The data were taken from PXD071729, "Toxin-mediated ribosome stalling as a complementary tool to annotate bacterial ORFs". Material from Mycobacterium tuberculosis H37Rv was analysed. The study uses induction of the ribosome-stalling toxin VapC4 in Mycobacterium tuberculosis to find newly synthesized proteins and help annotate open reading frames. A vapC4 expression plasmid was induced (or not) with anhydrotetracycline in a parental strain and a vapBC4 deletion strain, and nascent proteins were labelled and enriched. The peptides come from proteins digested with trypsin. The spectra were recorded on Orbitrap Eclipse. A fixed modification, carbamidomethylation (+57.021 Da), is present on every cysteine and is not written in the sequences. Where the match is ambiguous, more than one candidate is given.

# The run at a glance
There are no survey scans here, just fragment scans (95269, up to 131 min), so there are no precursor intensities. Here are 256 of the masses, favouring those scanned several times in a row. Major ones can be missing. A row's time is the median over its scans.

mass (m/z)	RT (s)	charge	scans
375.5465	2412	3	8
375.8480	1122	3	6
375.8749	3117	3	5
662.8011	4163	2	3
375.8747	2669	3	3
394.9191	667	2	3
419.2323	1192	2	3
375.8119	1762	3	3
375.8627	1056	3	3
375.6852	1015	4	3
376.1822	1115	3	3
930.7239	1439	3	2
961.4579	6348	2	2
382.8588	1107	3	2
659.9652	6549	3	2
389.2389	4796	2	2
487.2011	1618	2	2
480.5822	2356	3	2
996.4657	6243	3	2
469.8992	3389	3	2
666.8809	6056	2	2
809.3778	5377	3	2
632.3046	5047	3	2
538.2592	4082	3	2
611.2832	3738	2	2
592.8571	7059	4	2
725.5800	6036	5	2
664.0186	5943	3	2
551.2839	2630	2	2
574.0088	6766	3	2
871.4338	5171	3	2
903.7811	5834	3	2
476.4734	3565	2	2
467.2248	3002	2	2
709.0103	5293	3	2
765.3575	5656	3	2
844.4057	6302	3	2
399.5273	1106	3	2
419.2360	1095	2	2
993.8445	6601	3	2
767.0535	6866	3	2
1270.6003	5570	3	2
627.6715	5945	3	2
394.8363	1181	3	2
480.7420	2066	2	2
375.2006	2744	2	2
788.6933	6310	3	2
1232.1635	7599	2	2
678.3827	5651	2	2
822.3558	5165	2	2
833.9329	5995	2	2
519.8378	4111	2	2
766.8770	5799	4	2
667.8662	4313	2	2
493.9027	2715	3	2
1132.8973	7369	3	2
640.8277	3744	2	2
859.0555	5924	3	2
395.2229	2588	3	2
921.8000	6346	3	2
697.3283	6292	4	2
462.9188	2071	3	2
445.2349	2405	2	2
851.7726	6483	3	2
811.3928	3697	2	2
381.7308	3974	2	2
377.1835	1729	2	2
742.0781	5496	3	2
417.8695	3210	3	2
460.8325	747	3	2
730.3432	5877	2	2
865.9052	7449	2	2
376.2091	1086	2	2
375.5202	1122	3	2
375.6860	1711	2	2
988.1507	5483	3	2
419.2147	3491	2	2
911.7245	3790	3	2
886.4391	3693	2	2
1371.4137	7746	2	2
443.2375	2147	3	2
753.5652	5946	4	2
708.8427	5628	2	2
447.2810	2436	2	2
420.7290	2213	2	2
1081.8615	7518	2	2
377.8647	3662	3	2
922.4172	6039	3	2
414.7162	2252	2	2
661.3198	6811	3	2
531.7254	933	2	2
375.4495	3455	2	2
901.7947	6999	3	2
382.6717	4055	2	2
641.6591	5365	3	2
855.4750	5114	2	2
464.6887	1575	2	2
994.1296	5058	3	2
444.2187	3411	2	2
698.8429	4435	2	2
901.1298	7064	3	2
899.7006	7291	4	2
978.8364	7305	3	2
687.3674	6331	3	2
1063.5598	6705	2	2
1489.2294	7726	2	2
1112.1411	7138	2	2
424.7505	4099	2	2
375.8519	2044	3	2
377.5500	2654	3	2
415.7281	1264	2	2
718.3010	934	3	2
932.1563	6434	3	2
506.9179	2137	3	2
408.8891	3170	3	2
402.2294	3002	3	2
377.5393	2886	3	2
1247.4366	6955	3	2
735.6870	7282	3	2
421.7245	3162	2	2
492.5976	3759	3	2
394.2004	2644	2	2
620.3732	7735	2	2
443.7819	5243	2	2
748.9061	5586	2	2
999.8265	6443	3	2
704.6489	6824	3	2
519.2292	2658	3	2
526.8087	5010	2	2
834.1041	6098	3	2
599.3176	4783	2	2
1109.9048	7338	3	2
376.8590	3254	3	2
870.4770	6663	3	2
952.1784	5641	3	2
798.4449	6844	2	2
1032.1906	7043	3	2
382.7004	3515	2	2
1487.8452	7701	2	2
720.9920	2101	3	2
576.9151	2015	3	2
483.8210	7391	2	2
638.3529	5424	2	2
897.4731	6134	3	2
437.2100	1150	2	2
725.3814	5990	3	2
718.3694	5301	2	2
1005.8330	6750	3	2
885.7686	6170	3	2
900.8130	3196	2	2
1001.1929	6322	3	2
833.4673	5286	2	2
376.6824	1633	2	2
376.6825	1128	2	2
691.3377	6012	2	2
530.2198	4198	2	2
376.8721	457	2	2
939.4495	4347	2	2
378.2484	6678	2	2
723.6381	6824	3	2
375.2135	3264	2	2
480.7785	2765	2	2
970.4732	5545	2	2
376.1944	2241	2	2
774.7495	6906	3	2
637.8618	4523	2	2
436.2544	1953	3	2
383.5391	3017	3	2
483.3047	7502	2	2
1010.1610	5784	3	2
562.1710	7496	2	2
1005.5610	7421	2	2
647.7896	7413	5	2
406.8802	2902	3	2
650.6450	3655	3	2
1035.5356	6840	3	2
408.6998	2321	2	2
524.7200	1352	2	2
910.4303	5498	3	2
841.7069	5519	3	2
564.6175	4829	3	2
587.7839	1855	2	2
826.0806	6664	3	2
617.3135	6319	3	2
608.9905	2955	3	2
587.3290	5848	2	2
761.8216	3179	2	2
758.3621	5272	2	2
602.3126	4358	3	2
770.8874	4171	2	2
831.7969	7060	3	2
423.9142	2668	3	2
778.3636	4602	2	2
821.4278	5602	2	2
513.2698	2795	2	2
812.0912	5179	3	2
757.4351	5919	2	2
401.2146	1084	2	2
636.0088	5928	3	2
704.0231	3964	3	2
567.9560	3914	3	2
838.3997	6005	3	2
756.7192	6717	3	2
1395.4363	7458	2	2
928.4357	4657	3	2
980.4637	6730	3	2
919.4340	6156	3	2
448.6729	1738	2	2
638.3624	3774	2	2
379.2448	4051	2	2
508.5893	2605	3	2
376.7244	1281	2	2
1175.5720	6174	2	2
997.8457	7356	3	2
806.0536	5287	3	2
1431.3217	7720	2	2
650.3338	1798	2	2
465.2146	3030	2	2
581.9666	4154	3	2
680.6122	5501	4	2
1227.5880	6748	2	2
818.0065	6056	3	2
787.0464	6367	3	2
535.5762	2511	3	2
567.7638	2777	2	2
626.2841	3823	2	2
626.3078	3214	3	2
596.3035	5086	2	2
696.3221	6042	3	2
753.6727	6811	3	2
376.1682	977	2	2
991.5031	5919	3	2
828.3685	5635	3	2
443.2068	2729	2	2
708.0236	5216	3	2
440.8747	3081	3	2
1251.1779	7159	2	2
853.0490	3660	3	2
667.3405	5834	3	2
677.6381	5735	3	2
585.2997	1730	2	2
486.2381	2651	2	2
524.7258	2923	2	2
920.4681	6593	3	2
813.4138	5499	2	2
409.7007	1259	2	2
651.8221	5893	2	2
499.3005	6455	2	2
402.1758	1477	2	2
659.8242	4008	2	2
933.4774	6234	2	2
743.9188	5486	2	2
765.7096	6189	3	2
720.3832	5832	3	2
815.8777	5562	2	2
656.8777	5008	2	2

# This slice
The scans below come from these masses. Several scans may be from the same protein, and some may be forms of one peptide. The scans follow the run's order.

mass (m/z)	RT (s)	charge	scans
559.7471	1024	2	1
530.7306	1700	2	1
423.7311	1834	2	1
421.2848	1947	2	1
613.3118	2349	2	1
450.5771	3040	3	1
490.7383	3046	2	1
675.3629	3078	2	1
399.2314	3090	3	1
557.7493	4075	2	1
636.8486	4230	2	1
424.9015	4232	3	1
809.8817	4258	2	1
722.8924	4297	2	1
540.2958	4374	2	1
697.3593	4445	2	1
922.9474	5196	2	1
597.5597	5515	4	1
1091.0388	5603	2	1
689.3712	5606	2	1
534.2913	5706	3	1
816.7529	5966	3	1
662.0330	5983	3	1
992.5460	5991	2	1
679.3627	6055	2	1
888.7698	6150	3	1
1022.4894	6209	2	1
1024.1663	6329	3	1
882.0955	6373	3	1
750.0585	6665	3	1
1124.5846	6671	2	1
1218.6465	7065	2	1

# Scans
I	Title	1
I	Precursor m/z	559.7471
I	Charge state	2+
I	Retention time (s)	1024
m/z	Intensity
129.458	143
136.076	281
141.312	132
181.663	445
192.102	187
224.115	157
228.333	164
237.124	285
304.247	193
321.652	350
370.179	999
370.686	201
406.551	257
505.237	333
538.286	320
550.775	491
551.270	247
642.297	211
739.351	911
Possible identities:
- YTDPHNSER (fairly confident)
From: Leucine--tRNA ligase (leuS, P9WFV1)
Labelled peaks: 370.179 -> y6²⁺, 739.351 -> y6, 321.652 -> y5²⁺, 505.237 -> y4, 237.124 -> a2, 136.076 -> Y immonium, 642.297 -> y5

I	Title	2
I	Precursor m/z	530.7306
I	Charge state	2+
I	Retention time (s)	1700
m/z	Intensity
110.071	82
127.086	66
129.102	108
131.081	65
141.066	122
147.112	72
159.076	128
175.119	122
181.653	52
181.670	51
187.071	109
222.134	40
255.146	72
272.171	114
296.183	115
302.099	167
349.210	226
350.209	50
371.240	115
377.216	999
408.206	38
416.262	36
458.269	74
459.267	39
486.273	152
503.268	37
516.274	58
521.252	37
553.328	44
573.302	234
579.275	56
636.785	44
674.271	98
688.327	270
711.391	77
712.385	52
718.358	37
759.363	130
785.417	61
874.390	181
Possible identities:
- ADDADSDVPR (confident)
From: Leucine--tRNA ligase (leuS, P9WFV1)
Labelled peaks: 688.327 -> y6, 573.302 -> y5, 874.390 -> y8, 302.099 -> b3, 486.273 -> y4, 759.363 -> y7, 159.076 -> a2, 175.119 -> y1, 371.240 -> y3, 272.171 -> y2, 187.071 -> b2, 255.146 -> y2-NH3

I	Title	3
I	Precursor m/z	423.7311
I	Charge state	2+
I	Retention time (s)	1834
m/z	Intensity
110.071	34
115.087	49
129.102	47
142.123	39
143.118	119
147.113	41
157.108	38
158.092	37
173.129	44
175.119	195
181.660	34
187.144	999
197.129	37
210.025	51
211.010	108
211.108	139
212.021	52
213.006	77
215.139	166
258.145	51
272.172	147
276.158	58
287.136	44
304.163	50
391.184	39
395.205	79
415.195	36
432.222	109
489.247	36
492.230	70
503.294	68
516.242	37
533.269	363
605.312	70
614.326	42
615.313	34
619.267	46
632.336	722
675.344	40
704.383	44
Possible identities:
- AAVLTDEK (fairly confident)
From: Leucine--tRNA ligase (leuS, P9WFV1)
Labelled peaks: 492.230 -> y4, 605.312 -> y5, 276.158 -> y2, 258.145 -> y2-H2O, 115.087 -> a2, 129.102 -> y1-H2O, 704.383 -> y6, 147.113 -> y1, 391.184 -> y3

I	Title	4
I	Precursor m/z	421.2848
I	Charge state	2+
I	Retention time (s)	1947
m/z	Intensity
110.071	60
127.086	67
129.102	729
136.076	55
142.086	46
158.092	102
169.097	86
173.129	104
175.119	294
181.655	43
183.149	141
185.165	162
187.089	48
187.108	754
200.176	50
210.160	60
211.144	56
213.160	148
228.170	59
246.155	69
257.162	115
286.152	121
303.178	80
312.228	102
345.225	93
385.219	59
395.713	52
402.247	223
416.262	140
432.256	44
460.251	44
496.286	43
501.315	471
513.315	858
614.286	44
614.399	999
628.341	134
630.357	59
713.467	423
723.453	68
Possible identities:
- KVIVVAGR (confident)
From: Leucine--tRNA ligase (leuS, P9WFV1)
Labelled peaks: 614.399 -> y6, 501.315 -> y5, 713.467 -> y7, 175.119 -> y1, 402.247 -> y4, 185.165 -> internal-VI-CO, 213.160 -> internal-VI, 286.152 -> y3-NH3, 312.228 -> internal-VIV, 158.092 -> y1-NH3, 303.178 -> y3, 210.160 -> b2-H2O, 228.170 -> b2, 385.219 -> y4-NH3, 211.144 -> b2-NH3, 200.176 -> a2
Probably co-isolated: DVDPAVAR, 2+, precursor 421.72. Ions: 246.155 -> y2, 345.225 -> y3, 416.262 -> y4, 513.315 -> y5, 628.341 -> y6

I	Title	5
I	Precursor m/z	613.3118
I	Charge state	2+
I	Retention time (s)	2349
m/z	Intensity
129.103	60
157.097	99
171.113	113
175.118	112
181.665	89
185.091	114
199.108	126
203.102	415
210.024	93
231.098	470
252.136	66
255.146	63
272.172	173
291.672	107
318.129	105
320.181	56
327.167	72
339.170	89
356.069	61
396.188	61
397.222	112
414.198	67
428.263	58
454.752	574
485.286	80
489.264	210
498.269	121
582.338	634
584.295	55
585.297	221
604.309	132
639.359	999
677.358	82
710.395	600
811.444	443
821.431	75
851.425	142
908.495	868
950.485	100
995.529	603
Possible identities:
- TESPTAGPGGVPR (confident)
From: Leucine--tRNA ligase (leuS, P9WFV1)
Labelled peaks: 639.359 -> y7, 908.495 -> y10, 582.338 -> y6, 995.529 -> y11, 710.395 -> y8, 454.752 -> y10²⁺, 231.098 -> b2, 811.444 -> y9, 203.102 -> a2, 489.264 -> y11-H2O²⁺, 272.172 -> y2, 604.309 -> prec-H2O²⁺, 199.108 -> internal-PT, 498.269 -> y11²⁺, 185.091 -> internal-SP, 171.113 -> internal-PT-CO, 175.118 -> y1, 397.222 -> y9-H2O²⁺, 291.672 -> y6²⁺, 318.129 -> b3, 157.097 -> internal-GV, 485.286 -> y5, 327.167 -> internal-PTAG, 255.146 -> y2-NH3, 129.103 -> internal-GV-CO, 428.263 -> y4, 320.181 -> y7²⁺

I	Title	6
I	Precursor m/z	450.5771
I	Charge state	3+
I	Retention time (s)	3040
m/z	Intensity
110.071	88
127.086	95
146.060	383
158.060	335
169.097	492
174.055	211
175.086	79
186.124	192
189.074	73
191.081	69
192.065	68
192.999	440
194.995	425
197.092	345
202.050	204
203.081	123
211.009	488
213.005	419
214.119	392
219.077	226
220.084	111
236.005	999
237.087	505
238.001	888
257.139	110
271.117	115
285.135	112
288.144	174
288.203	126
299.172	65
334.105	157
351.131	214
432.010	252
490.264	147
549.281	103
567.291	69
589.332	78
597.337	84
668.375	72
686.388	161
Possible identities:
- ASHALSPPVEVSR (fairly confident)
From: Probable conserved integral membrane protein (Rv0308, O07235)
Labelled peaks: 686.388 -> y6, 490.264 -> y4, 549.281 -> b6-H2O, 110.071 -> H immonium, 175.086 -> b4-H2O²⁺, 589.332 -> y5, 668.375 -> y6-H2O, 567.291 -> b6

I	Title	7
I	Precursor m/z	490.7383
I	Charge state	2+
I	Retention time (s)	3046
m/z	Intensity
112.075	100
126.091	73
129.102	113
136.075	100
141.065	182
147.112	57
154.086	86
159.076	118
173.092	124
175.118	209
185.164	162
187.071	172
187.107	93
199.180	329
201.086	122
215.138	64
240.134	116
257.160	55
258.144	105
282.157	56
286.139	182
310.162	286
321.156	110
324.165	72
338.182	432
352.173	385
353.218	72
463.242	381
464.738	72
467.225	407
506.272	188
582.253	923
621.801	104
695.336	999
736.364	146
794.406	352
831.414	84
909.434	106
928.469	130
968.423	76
Possible identities:
- ADVIDEYR (confident)
From: Leucine--tRNA ligase (leuS, P9WFV1)
Labelled peaks: 695.336 -> y5, 582.253 -> y4, 338.182 -> y2, 467.225 -> y3, 794.406 -> y6, 175.118 -> y1, 286.139 -> b3, 187.071 -> b2, 159.076 -> a2, 321.156 -> y2-NH3, 909.434 -> y7, 258.144 -> a3, 136.075 -> Y immonium

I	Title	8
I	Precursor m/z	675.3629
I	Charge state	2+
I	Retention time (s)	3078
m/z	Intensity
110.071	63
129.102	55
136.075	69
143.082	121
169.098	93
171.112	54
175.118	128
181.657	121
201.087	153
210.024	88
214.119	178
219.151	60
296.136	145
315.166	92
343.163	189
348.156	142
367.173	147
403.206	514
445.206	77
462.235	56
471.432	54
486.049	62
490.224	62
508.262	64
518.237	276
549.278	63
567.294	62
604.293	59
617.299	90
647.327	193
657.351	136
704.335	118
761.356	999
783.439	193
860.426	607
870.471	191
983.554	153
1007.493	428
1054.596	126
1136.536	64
Possible identities:
- ASHALSPPVEVSR (fairly confident)
From: Probable conserved integral membrane protein (Rv0308, O07235)
Labelled peaks: 783.439 -> y7, 870.471 -> y8, 983.554 -> y9, 367.173 -> b4, 296.136 -> b3, 175.118 -> y1, 1054.596 -> y10, 110.071 -> H immonium, 549.278 -> b6-H2O, 567.294 -> b6

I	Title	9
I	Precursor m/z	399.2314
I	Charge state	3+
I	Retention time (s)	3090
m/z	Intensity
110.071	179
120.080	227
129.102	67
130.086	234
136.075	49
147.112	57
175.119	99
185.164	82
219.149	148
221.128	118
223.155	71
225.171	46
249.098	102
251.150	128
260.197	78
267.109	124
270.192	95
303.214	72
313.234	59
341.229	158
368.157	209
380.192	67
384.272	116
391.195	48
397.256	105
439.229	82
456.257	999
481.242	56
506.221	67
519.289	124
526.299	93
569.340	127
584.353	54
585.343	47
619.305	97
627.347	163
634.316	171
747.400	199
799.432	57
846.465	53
Possible identities:
- RIADLTEHLK (confident)
From: Small ribosomal subunit protein uS15 (rpsO, P9WH55)
Labelled peaks: 456.257 -> b4, 130.086 -> y1-NH3, 368.157 -> internal-TEH, 110.071 -> H immonium, 627.347 -> y5, 341.229 -> b3, 251.150 -> internal-HL, 569.340 -> b5, 267.109 -> internal-EH, 397.256 -> y3, 249.098 -> internal-EH-H2O, 270.192 -> b2, 526.299 -> y4, 439.229 -> b4-NH3, 260.197 -> y2, 223.155 -> internal-HL-CO, 129.102 -> y1-H2O, 380.192 -> internal-EHL, 313.234 -> a3, 799.432 -> b7, 147.112 -> y1, 481.242 -> internal-LTEH
Probably co-isolated: TTFVIDTDRK, 3+, precursor 399.22. Ions: 303.214 -> y2, 519.289 -> y4, 634.316 -> y5, 747.400 -> y6, 846.465 -> y7

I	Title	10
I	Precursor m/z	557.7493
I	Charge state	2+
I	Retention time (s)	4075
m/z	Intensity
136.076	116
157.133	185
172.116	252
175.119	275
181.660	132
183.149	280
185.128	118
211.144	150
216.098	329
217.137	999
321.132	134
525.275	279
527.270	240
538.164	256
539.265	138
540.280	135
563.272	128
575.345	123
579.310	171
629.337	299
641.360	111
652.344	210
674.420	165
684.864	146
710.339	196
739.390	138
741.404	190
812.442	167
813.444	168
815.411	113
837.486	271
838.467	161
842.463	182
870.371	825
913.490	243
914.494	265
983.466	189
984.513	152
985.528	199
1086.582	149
Possible identities:
- MICFDDVSK (confident)
From: ABC-type quaternary amine transporter (proV, O69724)
Labelled peaks: 217.137 -> a2, 870.371 -> y7, 538.164 -> internal-CFDD, 710.339 -> y6, 983.466 -> y8, 563.272 -> y5

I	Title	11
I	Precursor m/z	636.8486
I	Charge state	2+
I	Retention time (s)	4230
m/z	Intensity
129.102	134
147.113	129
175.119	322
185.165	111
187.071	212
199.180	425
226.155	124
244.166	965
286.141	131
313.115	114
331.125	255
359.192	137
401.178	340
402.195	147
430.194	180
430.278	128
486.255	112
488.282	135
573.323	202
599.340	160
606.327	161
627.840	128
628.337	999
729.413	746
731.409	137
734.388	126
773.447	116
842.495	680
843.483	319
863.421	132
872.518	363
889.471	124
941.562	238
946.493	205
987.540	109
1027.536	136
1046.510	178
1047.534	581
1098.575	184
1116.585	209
Possible identities:
- REDVLTELAAR (confident)
From: Probable short-chain type dehydrogenase/reductase (Rv2509, I6Y9I3)
Labelled peaks: 628.337 -> prec-NH3²⁺, 872.518 -> y8, 401.178 -> b3, 175.119 -> y1, 1116.585 -> y10, 1098.575 -> b10, 1027.536 -> b9, 430.278 -> y4, 627.840 -> prec-H2O²⁺, 773.447 -> y7, 987.540 -> y9
Probably co-isolated: GSGEVIGVTIDPK, 2+, precursor 636.35. Ions: 147.113 -> y1, 244.166 -> y2, 331.125 -> b4, 359.192 -> y3, 430.194 -> b5, 573.323 -> y5, 729.413 -> y7, 842.495 -> y8, 941.562 -> y9

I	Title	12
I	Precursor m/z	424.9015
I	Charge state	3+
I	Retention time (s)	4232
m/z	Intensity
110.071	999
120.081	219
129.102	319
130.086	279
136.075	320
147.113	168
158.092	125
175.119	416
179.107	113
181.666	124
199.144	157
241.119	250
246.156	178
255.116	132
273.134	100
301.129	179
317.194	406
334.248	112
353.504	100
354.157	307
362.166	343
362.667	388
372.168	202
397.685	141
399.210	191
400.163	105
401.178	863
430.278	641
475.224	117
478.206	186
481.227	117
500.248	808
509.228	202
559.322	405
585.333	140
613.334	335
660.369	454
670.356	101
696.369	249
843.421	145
Same neutral mass as scan 11, in a different charge state and at about the same time. Shared peaks include scan 11's b3, y1 and y4.
Possible identities:
- REDVLTELAAR (confident)
From: Probable short-chain type dehydrogenase/reductase (Rv2509, I6Y9I3)
Labelled peaks: 401.178 -> b3, 500.248 -> b4, 430.278 -> y4, 660.369 -> y6, 175.119 -> y1, 317.194 -> y3, 559.322 -> y5, 613.334 -> b5, 696.369 -> b6-H2O, 246.156 -> y2, 843.421 -> b7, 585.333 -> a5, 158.092 -> y1-NH3

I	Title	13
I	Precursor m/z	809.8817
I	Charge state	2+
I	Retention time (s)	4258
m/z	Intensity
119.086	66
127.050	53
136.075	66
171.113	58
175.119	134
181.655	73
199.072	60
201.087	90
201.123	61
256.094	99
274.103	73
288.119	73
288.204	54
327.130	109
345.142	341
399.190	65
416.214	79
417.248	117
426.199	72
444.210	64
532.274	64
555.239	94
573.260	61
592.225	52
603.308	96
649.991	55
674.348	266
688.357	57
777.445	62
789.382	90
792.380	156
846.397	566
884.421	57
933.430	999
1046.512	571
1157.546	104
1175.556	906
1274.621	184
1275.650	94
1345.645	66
Possible identities:
- GSEAVELSGDAADELR (confident)
From: Tetratrico peptide repeat group 5 domain-containing protein (Rv1691, O33193)
Labelled peaks: 933.430 -> y9, 1175.556 -> y11, 1046.512 -> y10, 846.397 -> y8, 345.142 -> b4, 674.348 -> y6, 1274.621 -> y12, 175.119 -> y1, 417.248 -> y3, 327.130 -> b4-H2O, 1157.546 -> y11-H2O, 256.094 -> b3-H2O, 603.308 -> y5, 555.239 -> b6-H2O, 201.087 -> internal-EA, 789.382 -> y7, 416.214 -> a5, 274.103 -> b3, 288.119 -> internal-SEA, 426.199 -> b5-H2O, 532.274 -> y4, 444.210 -> b5, 201.123 -> internal-LS, 573.260 -> b6, 171.113 -> internal-AV, 288.204 -> y2, 127.050 -> b2-H2O

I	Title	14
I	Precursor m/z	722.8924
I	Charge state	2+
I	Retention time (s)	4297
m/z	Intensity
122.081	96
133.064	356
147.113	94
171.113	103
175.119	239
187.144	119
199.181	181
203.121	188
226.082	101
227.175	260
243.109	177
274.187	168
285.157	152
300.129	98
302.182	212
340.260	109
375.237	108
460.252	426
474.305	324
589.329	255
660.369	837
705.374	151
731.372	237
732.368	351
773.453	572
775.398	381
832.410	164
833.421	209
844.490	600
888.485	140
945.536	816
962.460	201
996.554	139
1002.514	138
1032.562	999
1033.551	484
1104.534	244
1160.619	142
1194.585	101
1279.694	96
Possible identities:
- LGNQSTALADVSIR (confident)
From: Protease Rv3090 (Rv3090, O05769)
Labelled peaks: 1032.562 -> y10, 660.369 -> y6, 945.536 -> y9, 844.490 -> y8, 773.453 -> y7, 474.305 -> y4, 589.329 -> y5, 175.119 -> y1, 243.109 -> internal-NQ, 285.157 -> b3, 1160.619 -> y11, 375.237 -> y3, 171.113 -> b2, 300.129 -> internal-GNQ

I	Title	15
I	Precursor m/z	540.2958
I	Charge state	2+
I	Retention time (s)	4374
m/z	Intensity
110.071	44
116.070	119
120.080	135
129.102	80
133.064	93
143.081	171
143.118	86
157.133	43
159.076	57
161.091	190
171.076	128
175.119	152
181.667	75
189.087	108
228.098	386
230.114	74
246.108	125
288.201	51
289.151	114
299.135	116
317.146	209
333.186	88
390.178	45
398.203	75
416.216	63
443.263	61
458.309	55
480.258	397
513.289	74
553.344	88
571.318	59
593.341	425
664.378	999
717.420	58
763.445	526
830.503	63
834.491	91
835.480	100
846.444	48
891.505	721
Possible identities:
- STGAVALFSAR (confident)
From: Leucine--tRNA ligase (leuS, P9WFV1)
Labelled peaks: 664.378 -> y6, 891.505 -> y9, 763.445 -> y7, 593.341 -> y5, 480.258 -> y4, 228.098 -> b3-H2O, 317.146 -> b4, 161.091 -> a2, 175.119 -> y1, 120.080 -> F immonium, 171.076 -> b2-H2O, 246.108 -> b3, 299.135 -> b4-H2O, 289.151 -> a4, 189.087 -> b2, 834.491 -> y8, 333.186 -> y3, 398.203 -> b5-H2O, 230.114 -> internal-TGA, 416.216 -> b5, 159.076 -> internal-TG

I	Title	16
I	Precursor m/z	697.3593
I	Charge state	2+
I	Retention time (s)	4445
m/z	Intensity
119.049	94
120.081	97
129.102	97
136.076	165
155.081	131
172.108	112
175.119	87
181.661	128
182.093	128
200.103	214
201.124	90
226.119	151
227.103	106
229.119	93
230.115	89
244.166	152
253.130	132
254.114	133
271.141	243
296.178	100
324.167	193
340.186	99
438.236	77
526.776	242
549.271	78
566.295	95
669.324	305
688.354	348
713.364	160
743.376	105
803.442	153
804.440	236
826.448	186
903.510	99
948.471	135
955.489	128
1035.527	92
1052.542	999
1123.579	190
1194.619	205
Possible identities:
- QAAAPELFQQYK (confident)
From: Protease Rv3090 (Rv3090, O05769)
Labelled peaks: 1052.542 -> y8, 688.354 -> prec-H2O²⁺, 271.141 -> b3, 526.776 -> y8²⁺, 200.103 -> b2, 1194.619 -> y10, 324.167 -> b4-H2O, 1123.579 -> y9, 826.448 -> y6, 136.076 -> Y immonium, 713.364 -> y5, 254.114 -> b3-NH3, 253.130 -> b3-H2O, 955.489 -> y7, 182.093 -> b2-H2O, 172.108 -> a2, 227.103 -> internal-PE, 743.376 -> internal-PELFQQ, 340.186 -> internal-PEL, 129.102 -> y1-H2O, 120.081 -> F immonium, 566.295 -> y4, 549.271 -> y4-NH3, 438.236 -> y3

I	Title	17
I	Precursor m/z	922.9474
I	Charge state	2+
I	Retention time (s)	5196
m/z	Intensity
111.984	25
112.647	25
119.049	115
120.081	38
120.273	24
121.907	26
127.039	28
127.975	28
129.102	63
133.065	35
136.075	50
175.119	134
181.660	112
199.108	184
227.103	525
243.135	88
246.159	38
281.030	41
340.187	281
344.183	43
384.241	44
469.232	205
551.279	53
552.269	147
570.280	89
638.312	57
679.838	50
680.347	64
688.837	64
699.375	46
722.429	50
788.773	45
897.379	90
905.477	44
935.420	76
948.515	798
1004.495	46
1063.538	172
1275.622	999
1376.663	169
Possible identities:
- PELETPDDPESIYLAR (confident)
From: Uncharacterized protein (Rv0349, O06300)
Labelled peaks: 1275.622 -> y11, 948.515 -> y8, 227.103 -> b2, 340.187 -> b3, 469.232 -> b4, 199.108 -> a2, 1063.538 -> y9, 1376.663 -> y12, 552.269 -> b5-H2O, 175.119 -> y1, 897.379 -> b8, 570.280 -> b5, 243.135 -> internal-EL, 688.837 -> y12²⁺, 638.312 -> y11²⁺, 679.838 -> y12-H2O²⁺, 722.429 -> y6, 136.075 -> Y immonium, 344.183 -> internal-LET, 246.159 -> y2

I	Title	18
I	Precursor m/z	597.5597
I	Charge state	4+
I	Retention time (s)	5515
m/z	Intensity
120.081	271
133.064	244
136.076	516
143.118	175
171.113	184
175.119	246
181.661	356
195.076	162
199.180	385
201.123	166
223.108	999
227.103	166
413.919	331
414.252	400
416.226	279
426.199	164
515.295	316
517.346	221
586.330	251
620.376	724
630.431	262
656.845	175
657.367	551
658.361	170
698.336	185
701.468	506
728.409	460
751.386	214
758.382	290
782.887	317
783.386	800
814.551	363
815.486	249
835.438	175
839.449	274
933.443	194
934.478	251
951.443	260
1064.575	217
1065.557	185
Possible identities:
- SYGLHETDTGSPEAQIALLTKR (fairly confident)
From: Small ribosomal subunit protein uS15 (rpsO, P9WH55)
Labelled peaks: 223.108 -> a2, 620.376 -> y11²⁺, 136.076 -> Y immonium, 701.468 -> y6, 414.252 -> y11³⁺+i, 814.551 -> y7, 413.919 -> y11³⁺, 630.431 -> y5, 175.119 -> y1, 517.346 -> y4, 426.199 -> internal-PEAQ

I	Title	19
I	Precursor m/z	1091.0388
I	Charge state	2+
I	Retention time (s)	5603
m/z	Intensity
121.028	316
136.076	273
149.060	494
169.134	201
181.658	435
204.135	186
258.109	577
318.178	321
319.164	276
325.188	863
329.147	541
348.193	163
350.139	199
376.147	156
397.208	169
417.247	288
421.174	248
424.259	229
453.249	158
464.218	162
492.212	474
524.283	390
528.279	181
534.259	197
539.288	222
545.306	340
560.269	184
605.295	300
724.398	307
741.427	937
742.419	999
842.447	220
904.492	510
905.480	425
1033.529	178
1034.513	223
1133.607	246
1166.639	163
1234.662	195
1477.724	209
Possible identities:
- ADAAYLVDETVEYPVQVNGK (confident)
From: Leucine--tRNA ligase (leuS, P9WFV1)
Labelled peaks: 741.427 -> y7, 325.188 -> internal-PVQ, 258.109 -> b3, 329.147 -> b4, 904.492 -> y8, 492.212 -> b5, 545.306 -> y5, 318.178 -> y3, 724.398 -> y7-NH3, 605.295 -> b6, 417.247 -> y4, 136.076 -> Y immonium, 421.174 -> internal-DAAY, 424.259 -> internal-PVQV, 1477.724 -> y13, 204.135 -> y2, 528.279 -> y5-NH3, 1033.529 -> y9, 348.193 -> internal-AYL, 464.218 -> a5

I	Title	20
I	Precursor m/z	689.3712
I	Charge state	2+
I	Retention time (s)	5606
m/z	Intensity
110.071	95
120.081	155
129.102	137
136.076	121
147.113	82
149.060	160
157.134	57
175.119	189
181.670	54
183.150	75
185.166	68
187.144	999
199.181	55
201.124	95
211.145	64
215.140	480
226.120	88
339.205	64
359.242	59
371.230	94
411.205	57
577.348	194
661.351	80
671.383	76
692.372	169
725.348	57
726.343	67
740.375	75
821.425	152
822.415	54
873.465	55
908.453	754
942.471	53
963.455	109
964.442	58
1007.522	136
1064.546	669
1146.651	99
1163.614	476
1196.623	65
Possible identities:
- TIVGVSEDFAALR (confident)
From: Leucine--tRNA ligase (leuS, P9WFV1)
Labelled peaks: 187.144 -> a2, 908.453 -> y8, 1064.546 -> y10, 215.140 -> b2, 1163.614 -> y11, 577.348 -> y5, 175.119 -> y1, 692.372 -> y6, 120.081 -> F immonium, 821.425 -> y7, 1007.522 -> y9, 371.230 -> b4, 359.242 -> y3

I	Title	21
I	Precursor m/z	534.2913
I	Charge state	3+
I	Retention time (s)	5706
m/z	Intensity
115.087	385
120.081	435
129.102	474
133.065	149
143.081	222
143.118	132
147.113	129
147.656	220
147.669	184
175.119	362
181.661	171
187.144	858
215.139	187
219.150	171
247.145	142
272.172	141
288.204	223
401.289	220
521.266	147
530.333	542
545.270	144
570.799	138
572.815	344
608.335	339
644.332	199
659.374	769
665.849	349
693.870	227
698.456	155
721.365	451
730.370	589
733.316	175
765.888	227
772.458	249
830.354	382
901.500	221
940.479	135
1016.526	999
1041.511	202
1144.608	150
Possible identities:
- TIVFVTHDIDEALK (fairly confident)
From: ABC-type quaternary amine transporter (proV, O69724)
Labelled peaks: 187.144 -> a2, 129.102 -> y1-H2O, 120.081 -> F immonium, 693.870 -> y12²⁺, 1041.511 -> y9, 644.332 -> y11²⁺, 215.139 -> b2, 521.266 -> y9²⁺, 570.799 -> y10²⁺, 940.479 -> y8, 147.113 -> y1
Probably co-isolated: AAEDAKDEIEELLR, 3+, precursor 534.61. Ions: 143.081 -> b2, 175.119 -> y1, 288.204 -> y2, 401.289 -> y3, 530.333 -> y4, 659.374 -> y5, 772.458 -> y6, 830.354 -> b8, 901.500 -> y7, 1016.526 -> y8

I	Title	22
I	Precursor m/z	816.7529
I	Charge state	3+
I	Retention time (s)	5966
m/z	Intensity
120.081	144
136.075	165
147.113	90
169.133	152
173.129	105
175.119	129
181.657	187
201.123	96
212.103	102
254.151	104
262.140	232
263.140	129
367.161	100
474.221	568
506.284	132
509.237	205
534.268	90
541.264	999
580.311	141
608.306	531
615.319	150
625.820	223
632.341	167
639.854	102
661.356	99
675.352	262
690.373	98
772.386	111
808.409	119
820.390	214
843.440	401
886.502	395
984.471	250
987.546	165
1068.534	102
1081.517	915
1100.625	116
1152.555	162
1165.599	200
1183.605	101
Possible identities:
- LGTFNVPNPVGSLAPPDGAAVPDDK (fairly confident)
From: Leucine--tRNA ligase (leuS, P9WFV1)
Labelled peaks: 541.264 -> y11²⁺, 1081.517 -> y11, 474.221 -> y4, 843.440 -> b8, 984.471 -> y10, 262.140 -> y2, 509.237 -> internal-PPDGAA, 1165.599 -> b12-H2O, 632.341 -> b6, 1152.555 -> y12, 615.319 -> b6-NH3, 120.081 -> F immonium, 772.386 -> y8, 173.129 -> internal-SL-CO, 254.151 -> b3-H2O, 212.103 -> internal-PN, 1183.605 -> b12, 367.161 -> internal-PPDG, 201.123 -> internal-SL, 147.113 -> y1

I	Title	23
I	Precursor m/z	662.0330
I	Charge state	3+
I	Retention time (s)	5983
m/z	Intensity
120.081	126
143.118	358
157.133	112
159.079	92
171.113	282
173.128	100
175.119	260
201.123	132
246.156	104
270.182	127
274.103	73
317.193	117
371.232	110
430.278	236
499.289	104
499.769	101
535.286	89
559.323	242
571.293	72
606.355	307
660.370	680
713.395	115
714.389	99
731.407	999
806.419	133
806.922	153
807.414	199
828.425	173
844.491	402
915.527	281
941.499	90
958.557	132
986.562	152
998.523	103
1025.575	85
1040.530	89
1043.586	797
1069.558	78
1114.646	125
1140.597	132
Possible identities:
- AVVTGASQNIGAALATELAAR (confident)
From: Probable short-chain type dehydrogenase/reductase (Rv2509, I6Y9I3)
Labelled peaks: 731.407 -> y7, 1043.586 -> y11, 660.370 -> y6, 844.491 -> y8, 143.118 -> a2, 171.113 -> b2, 915.527 -> y9, 175.119 -> y1, 559.323 -> y5, 430.278 -> y4, 828.425 -> b9, 986.562 -> y10, 201.123 -> internal-VT, 1140.597 -> b13, 270.182 -> b3, 317.193 -> y3, 713.395 -> y7-H2O, 371.232 -> b4, 499.289 -> b6, 246.156 -> y2, 998.523 -> b11, 173.128 -> internal-VT-CO, 714.389 -> b8, 941.499 -> b10, 1025.575 -> y11-H2O, 1069.558 -> b12

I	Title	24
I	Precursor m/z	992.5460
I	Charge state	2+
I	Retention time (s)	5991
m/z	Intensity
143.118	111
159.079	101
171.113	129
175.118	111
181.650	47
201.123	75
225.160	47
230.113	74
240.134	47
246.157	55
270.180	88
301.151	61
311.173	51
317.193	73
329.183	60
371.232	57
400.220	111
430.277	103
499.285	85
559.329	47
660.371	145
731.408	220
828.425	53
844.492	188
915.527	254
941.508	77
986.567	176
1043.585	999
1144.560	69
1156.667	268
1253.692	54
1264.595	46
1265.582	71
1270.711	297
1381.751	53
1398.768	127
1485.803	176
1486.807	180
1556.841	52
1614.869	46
The same neutral mass as scan 23, at another charge and at about the same time. The peaks in common include scan 23's y4, y5, y6, y7, y8, y9, y10 and y11.
Possible identities:
- AVVTGASQNIGAALATELAAR (confident)
From: Probable short-chain type dehydrogenase/reductase (Rv2509, I6Y9I3)
Labelled peaks: 1043.585 -> y11, 1270.711 -> y13, 1156.667 -> y12, 915.527 -> y9, 731.408 -> y7, 844.492 -> y8, 1486.807 -> y15+i, 1485.803 -> y15, 986.567 -> y10, 660.371 -> y6, 171.113 -> b2, 1398.768 -> y14, 143.118 -> a2, 175.118 -> y1, 430.277 -> y4, 270.180 -> b3, 499.285 -> b6, 941.508 -> b10, 201.123 -> internal-VT, 230.113 -> internal-TGA, 317.193 -> y3, 329.183 -> internal-VTGA, 371.232 -> b4, 246.157 -> y2, 1253.692 -> b14, 828.425 -> b9, 1381.751 -> y14-NH3, 1556.841 -> y16, 559.329 -> y5

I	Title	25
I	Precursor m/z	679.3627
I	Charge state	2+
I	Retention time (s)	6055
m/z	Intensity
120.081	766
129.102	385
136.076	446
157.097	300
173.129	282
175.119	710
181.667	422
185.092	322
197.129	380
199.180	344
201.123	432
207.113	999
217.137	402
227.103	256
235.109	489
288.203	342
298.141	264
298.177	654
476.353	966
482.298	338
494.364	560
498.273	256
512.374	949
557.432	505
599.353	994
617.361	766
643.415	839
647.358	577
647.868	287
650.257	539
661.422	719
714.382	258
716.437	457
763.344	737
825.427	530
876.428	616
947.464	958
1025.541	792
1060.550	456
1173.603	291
Possible identities:
- SPLLALIADCER (confident)
From: Tetratrico peptide repeat group 5 domain-containing protein (Rv1691, O33193)
Labelled peaks: 947.464 -> y8, 763.344 -> y6, 175.119 -> y1, 298.177 -> b3, 876.428 -> y7, 650.257 -> y5, 1060.550 -> y9, 482.298 -> b5, 185.092 -> b2, 157.097 -> a2

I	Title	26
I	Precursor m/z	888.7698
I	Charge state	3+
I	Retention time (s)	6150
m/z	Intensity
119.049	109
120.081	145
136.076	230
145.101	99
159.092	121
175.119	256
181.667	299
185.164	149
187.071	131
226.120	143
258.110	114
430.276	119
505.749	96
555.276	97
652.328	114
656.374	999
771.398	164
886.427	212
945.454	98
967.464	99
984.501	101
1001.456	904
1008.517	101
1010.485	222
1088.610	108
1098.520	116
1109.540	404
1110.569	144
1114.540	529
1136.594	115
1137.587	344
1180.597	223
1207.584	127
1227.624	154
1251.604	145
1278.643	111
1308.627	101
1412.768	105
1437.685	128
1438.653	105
Possible identities:
- ATADAVACHLVAAGELIDDDPEAALR (confident)
From: Tetratrico peptide repeat group 5 domain-containing protein (Rv1691, O33193)
Labelled peaks: 656.374 -> y6, 1001.456 -> y9, 1114.540 -> y10, 1109.540 -> b11, 175.119 -> y1, 1180.597 -> b12, 1010.485 -> b10, 886.427 -> y8, 771.398 -> y7, 1227.624 -> y11, 1251.604 -> b13, 226.120 -> b3-H2O, 187.071 -> internal-AD, 1437.685 -> b15, 430.276 -> y4, 258.110 -> internal-ADA, 1308.627 -> b14, 555.276 -> b11²⁺, 505.749 -> b10²⁺

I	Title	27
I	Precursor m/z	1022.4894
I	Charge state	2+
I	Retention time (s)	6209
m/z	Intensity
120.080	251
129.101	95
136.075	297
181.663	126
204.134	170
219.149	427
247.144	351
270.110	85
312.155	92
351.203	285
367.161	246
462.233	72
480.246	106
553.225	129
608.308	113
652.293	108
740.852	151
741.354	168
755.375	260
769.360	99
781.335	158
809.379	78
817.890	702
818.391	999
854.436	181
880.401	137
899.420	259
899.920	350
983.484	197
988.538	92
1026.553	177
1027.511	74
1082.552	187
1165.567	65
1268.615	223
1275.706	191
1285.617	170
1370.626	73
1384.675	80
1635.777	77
Possible identities:
- FVYPGPDGEVEVFQEFGK (confident)
From: Leucine--tRNA ligase (leuS, P9WFV1)
Labelled peaks: 818.391 -> y15²⁺+i, 817.890 -> y15²⁺, 219.149 -> a2, 247.144 -> b2, 899.920 -> y16²⁺+i, 136.075 -> Y immonium, 351.203 -> y3, 755.375 -> y6, 899.420 -> y16²⁺, 120.080 -> F immonium, 367.161 -> internal-PGPD, 1268.615 -> y11, 983.484 -> y8, 1082.552 -> y9, 854.436 -> y7, 204.134 -> y2, 741.354 -> y13²⁺+i, 740.852 -> y13²⁺, 553.225 -> internal-PGPDGE, 608.308 -> y5, 480.246 -> y4, 769.360 -> y14²⁺, 129.101 -> y1-H2O, 270.110 -> internal-GPD, 809.379 -> y15-NH3²⁺, 462.233 -> y4-H2O

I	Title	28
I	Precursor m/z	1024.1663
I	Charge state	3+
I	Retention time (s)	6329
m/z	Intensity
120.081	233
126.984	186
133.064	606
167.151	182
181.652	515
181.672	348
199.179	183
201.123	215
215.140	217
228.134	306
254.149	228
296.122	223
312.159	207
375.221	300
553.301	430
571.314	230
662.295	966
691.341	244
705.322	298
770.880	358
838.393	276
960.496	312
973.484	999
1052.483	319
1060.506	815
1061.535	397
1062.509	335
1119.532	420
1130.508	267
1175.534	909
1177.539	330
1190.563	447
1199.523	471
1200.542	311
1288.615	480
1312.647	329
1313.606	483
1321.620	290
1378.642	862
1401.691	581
Possible identities:
- LIDGQDHSADFINLELIDSPTLPTCER selected as M+1 (fairly confident)
From: Uncharacterized protein (Rv0349, O06300)
Labelled peaks: 973.484 -> y8, 662.295 -> y5, 1175.534 -> y10, 1060.506 -> y9, 1401.691 -> y12, 1288.615 -> y11, 1199.523 -> b11, 1052.483 -> b10, 705.322 -> b13-NH3²⁺, 120.081 -> F immonium, 199.179 -> a2

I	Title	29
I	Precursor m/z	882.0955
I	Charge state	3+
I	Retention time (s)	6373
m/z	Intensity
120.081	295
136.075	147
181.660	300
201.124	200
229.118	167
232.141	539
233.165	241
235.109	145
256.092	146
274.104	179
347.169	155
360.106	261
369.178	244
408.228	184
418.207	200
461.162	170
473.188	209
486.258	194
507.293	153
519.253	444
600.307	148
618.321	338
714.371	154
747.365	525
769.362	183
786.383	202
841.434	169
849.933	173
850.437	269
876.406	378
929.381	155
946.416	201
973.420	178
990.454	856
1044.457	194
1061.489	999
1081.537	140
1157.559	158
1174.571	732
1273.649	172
Possible identities:
- ADSLVNWCPGLGTVLANEEVTADGR (confident)
From: Leucine--tRNA ligase (leuS, P9WFV1)
Labelled peaks: 1061.489 -> y10, 990.454 -> y9, 1174.571 -> y11, 232.141 -> y2, 747.365 -> y7, 519.253 -> y5, 876.406 -> y8, 618.321 -> y6, 850.437 -> y17²⁺+i, 369.178 -> b4-H2O, 786.383 -> b7, 946.416 -> b8, 201.124 -> internal-SL, 418.207 -> y4, 486.258 -> b5, 1044.457 -> y10-NH3, 769.362 -> b7-NH3, 274.104 -> b3, 973.420 -> y9-NH3, 849.933 -> y17²⁺, 1273.649 -> y12, 461.162 -> internal-NWC, 841.434 -> y17-NH3²⁺, 229.118 -> internal-EV, 1157.559 -> y11-NH3, 347.169 -> y3, 929.381 -> b8-NH3, 600.307 -> b6, 256.092 -> b3-H2O

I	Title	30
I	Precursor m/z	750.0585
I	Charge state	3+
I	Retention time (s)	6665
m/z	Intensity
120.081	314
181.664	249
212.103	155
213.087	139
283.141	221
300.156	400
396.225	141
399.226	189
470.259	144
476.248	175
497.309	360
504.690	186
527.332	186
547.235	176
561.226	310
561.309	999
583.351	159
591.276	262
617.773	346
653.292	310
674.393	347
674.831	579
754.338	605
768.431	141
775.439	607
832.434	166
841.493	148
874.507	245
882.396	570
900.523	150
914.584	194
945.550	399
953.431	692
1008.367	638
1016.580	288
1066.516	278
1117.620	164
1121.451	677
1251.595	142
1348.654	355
Possible identities:
- LADLVAVFAPGGALAQYDETAR (fairly confident)
From: ABC-type quaternary amine transporter (proV, O69724)
Labelled peaks: 953.431 -> y8, 754.338 -> y6, 674.831 -> y13²⁺, 882.396 -> y7, 300.156 -> b3, 1348.654 -> y13, 120.081 -> F immonium, 1066.516 -> y9, 591.276 -> y5, 283.141 -> internal-APGG, 399.226 -> internal-ADLV, 476.248 -> y4, 583.351 -> b6, 212.103 -> internal-PGG, 900.523 -> b9, 1251.595 -> y12, 396.225 -> internal-PGGAL

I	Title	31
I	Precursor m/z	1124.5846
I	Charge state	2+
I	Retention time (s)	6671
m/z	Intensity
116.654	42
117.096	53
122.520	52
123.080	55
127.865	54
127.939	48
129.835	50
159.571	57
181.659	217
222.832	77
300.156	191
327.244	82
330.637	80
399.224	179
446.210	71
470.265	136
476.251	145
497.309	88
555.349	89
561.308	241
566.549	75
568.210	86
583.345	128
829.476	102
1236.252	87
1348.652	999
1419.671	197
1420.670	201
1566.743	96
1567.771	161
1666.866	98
Same neutral mass as scan 30, at another charge and at about the same time. Recurring here: scan 30's b3, b6, y4 and y13.
Possible identities:
- LADLVAVFAPGGALAQYDETAR (fairly confident)
From: ABC-type quaternary amine transporter (proV, O69724)
Labelled peaks: 1348.652 -> y13, 1420.670 -> y14+i, 1419.671 -> y14, 300.156 -> b3, 399.224 -> internal-ADLV, 476.251 -> y4, 583.345 -> b6, 829.476 -> b8, 1566.743 -> y15, 555.349 -> a6

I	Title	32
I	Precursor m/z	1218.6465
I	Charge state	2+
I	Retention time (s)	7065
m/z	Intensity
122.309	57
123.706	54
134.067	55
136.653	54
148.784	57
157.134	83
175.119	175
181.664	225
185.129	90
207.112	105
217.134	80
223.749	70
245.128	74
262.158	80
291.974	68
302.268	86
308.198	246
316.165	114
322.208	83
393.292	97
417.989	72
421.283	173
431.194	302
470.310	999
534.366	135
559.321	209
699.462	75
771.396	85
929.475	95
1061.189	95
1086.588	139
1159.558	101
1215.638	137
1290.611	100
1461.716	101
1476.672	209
Possible identities:
- ALAADPPILLMDEPFSAVDPVVR (fairly confident)
From: ABC-type quaternary amine transporter (proV, O69724)
Labelled peaks: 470.310 -> y4, 308.198 -> internal-PPI, 175.119 -> y1, 421.283 -> internal-PPIL, 1086.588 -> y10, 1215.638 -> y11, 534.366 -> internal-PPILL, 1461.716 -> y13, 185.129 -> b2, 157.134 -> a2
Probably co-isolated: AYAPFADLIWMETGTPDLEAAR, 2+, precursor 1219.59. Ions: 559.321 -> y5, 771.396 -> y7, 929.475 -> y9, 1159.558 -> y11, 1476.672 -> y13

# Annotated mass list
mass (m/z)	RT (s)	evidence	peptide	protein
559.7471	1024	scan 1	YTDPHNSER	leuS
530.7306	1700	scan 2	ADDADSDVPR	leuS
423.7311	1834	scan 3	AAVLTDEK	leuS
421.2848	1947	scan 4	KVIVVAGR	leuS
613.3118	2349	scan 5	TESPTAGPGGVPR	leuS
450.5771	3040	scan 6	ASHALSPPVEVSR	Probable conserved integral membrane protein (O07235)
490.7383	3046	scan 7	ADVIDEYR	leuS
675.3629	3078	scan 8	ASHALSPPVEVSR	Probable conserved integral membrane protein (O07235)
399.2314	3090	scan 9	RIADLTEHLK	rpsO
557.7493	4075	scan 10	MICFDDVSK	proV
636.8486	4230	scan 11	REDVLTELAAR	Probable short-chain type dehydrogenase/reductase (I6Y9I3)
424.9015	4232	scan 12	REDVLTELAAR	Probable short-chain type dehydrogenase/reductase (I6Y9I3)
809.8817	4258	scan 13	GSEAVELSGDAADELR	Tetratrico peptide repeat group 5 domain-containing protein (O33193)
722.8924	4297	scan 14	LGNQSTALADVSIR	Rv3090
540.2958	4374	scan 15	STGAVALFSAR	leuS
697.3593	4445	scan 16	QAAAPELFQQYK	Rv3090
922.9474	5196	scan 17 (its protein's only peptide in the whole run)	PELETPDDPESIYLAR	Uncharacterized protein (O06300) (rests on one peptide)
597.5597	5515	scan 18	SYGLHETDTGSPEAQIALLTKR	rpsO
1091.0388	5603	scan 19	ADAAYLVDETVEYPVQVNGK	leuS
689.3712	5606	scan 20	TIVGVSEDFAALR	leuS
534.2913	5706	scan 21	TIVFVTHDIDEALK	proV
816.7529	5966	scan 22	LGTFNVPNPVGSLAPPDGAAVPDDK	leuS
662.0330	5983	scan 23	AVVTGASQNIGAALATELAAR	Probable short-chain type dehydrogenase/reductase (I6Y9I3)
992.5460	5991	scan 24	AVVTGASQNIGAALATELAAR	Probable short-chain type dehydrogenase/reductase (I6Y9I3)
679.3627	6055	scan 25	SPLLALIADCER	Tetratrico peptide repeat group 5 domain-containing protein (O33193)
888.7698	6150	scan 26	ATADAVACHLVAAGELIDDDPEAALR	Tetratrico peptide repeat group 5 domain-containing protein (O33193)
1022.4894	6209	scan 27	FVYPGPDGEVEVFQEFGK	leuS
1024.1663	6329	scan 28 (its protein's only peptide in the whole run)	LIDGQDHSADFINLELIDSPTLPTCER selected as M+1	Uncharacterized protein (O06300) (rests on one peptide)
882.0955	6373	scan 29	ADSLVNWCPGLGTVLANEEVTADGR	leuS
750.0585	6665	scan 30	LADLVAVFAPGGALAQYDETAR	proV
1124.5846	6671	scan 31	LADLVAVFAPGGALAQYDETAR	proV
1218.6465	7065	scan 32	ALAADPPILLMDEPFSAVDPVVR	proV

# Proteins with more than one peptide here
- Scans 1, 2, 3, 4, 5, 7, 15, 19, 20, 22, 27 and 29: 12 peptides of Leucine--tRNA ligase (leuS, P9WFV1). These scans cover residues 2-24, 46-70, 224-231, 236-260, 311-321, 618-626, 722-739, 824-836, 900-919, 937-944 and 956-963 of its 969 residues.
- Scans 9 and 18: 2 peptides of Small ribosomal subunit protein uS15 (rpsO, P9WH55). These scans cover residues 14-44 of its 89 residues.
- Scans 10, 21, 30, 31 and 32: 4 peptides of ABC-type quaternary amine transporter (proV, O69724). These scans cover residues 1-9, 149-171 and 188-223 of its 376 residues.
- Scans 11, 12, 23 and 24: 2 peptides of Probable short-chain type dehydrogenase/reductase (Rv2509, I6Y9I3). These scans cover residues 12-32 and 42-52 of its 268 residues.
- Scans 13, 25 and 26: 3 peptides of Tetratrico peptide repeat group 5 domain-containing protein (Rv1691, O33193). These scans cover residues 54-79, 125-136 and 150-165 of its 250 residues.
- Scans 14 and 16: 2 peptides of Protease Rv3090 (Rv3090, O05769). These scans cover residues 115-128 and 133-144 of its 295 residues.
- Scans 17 and 28: 2 peptides of Uncharacterized protein (Rv0349, O06300). These scans cover residues 2-17 and 87-113 of its 219 residues.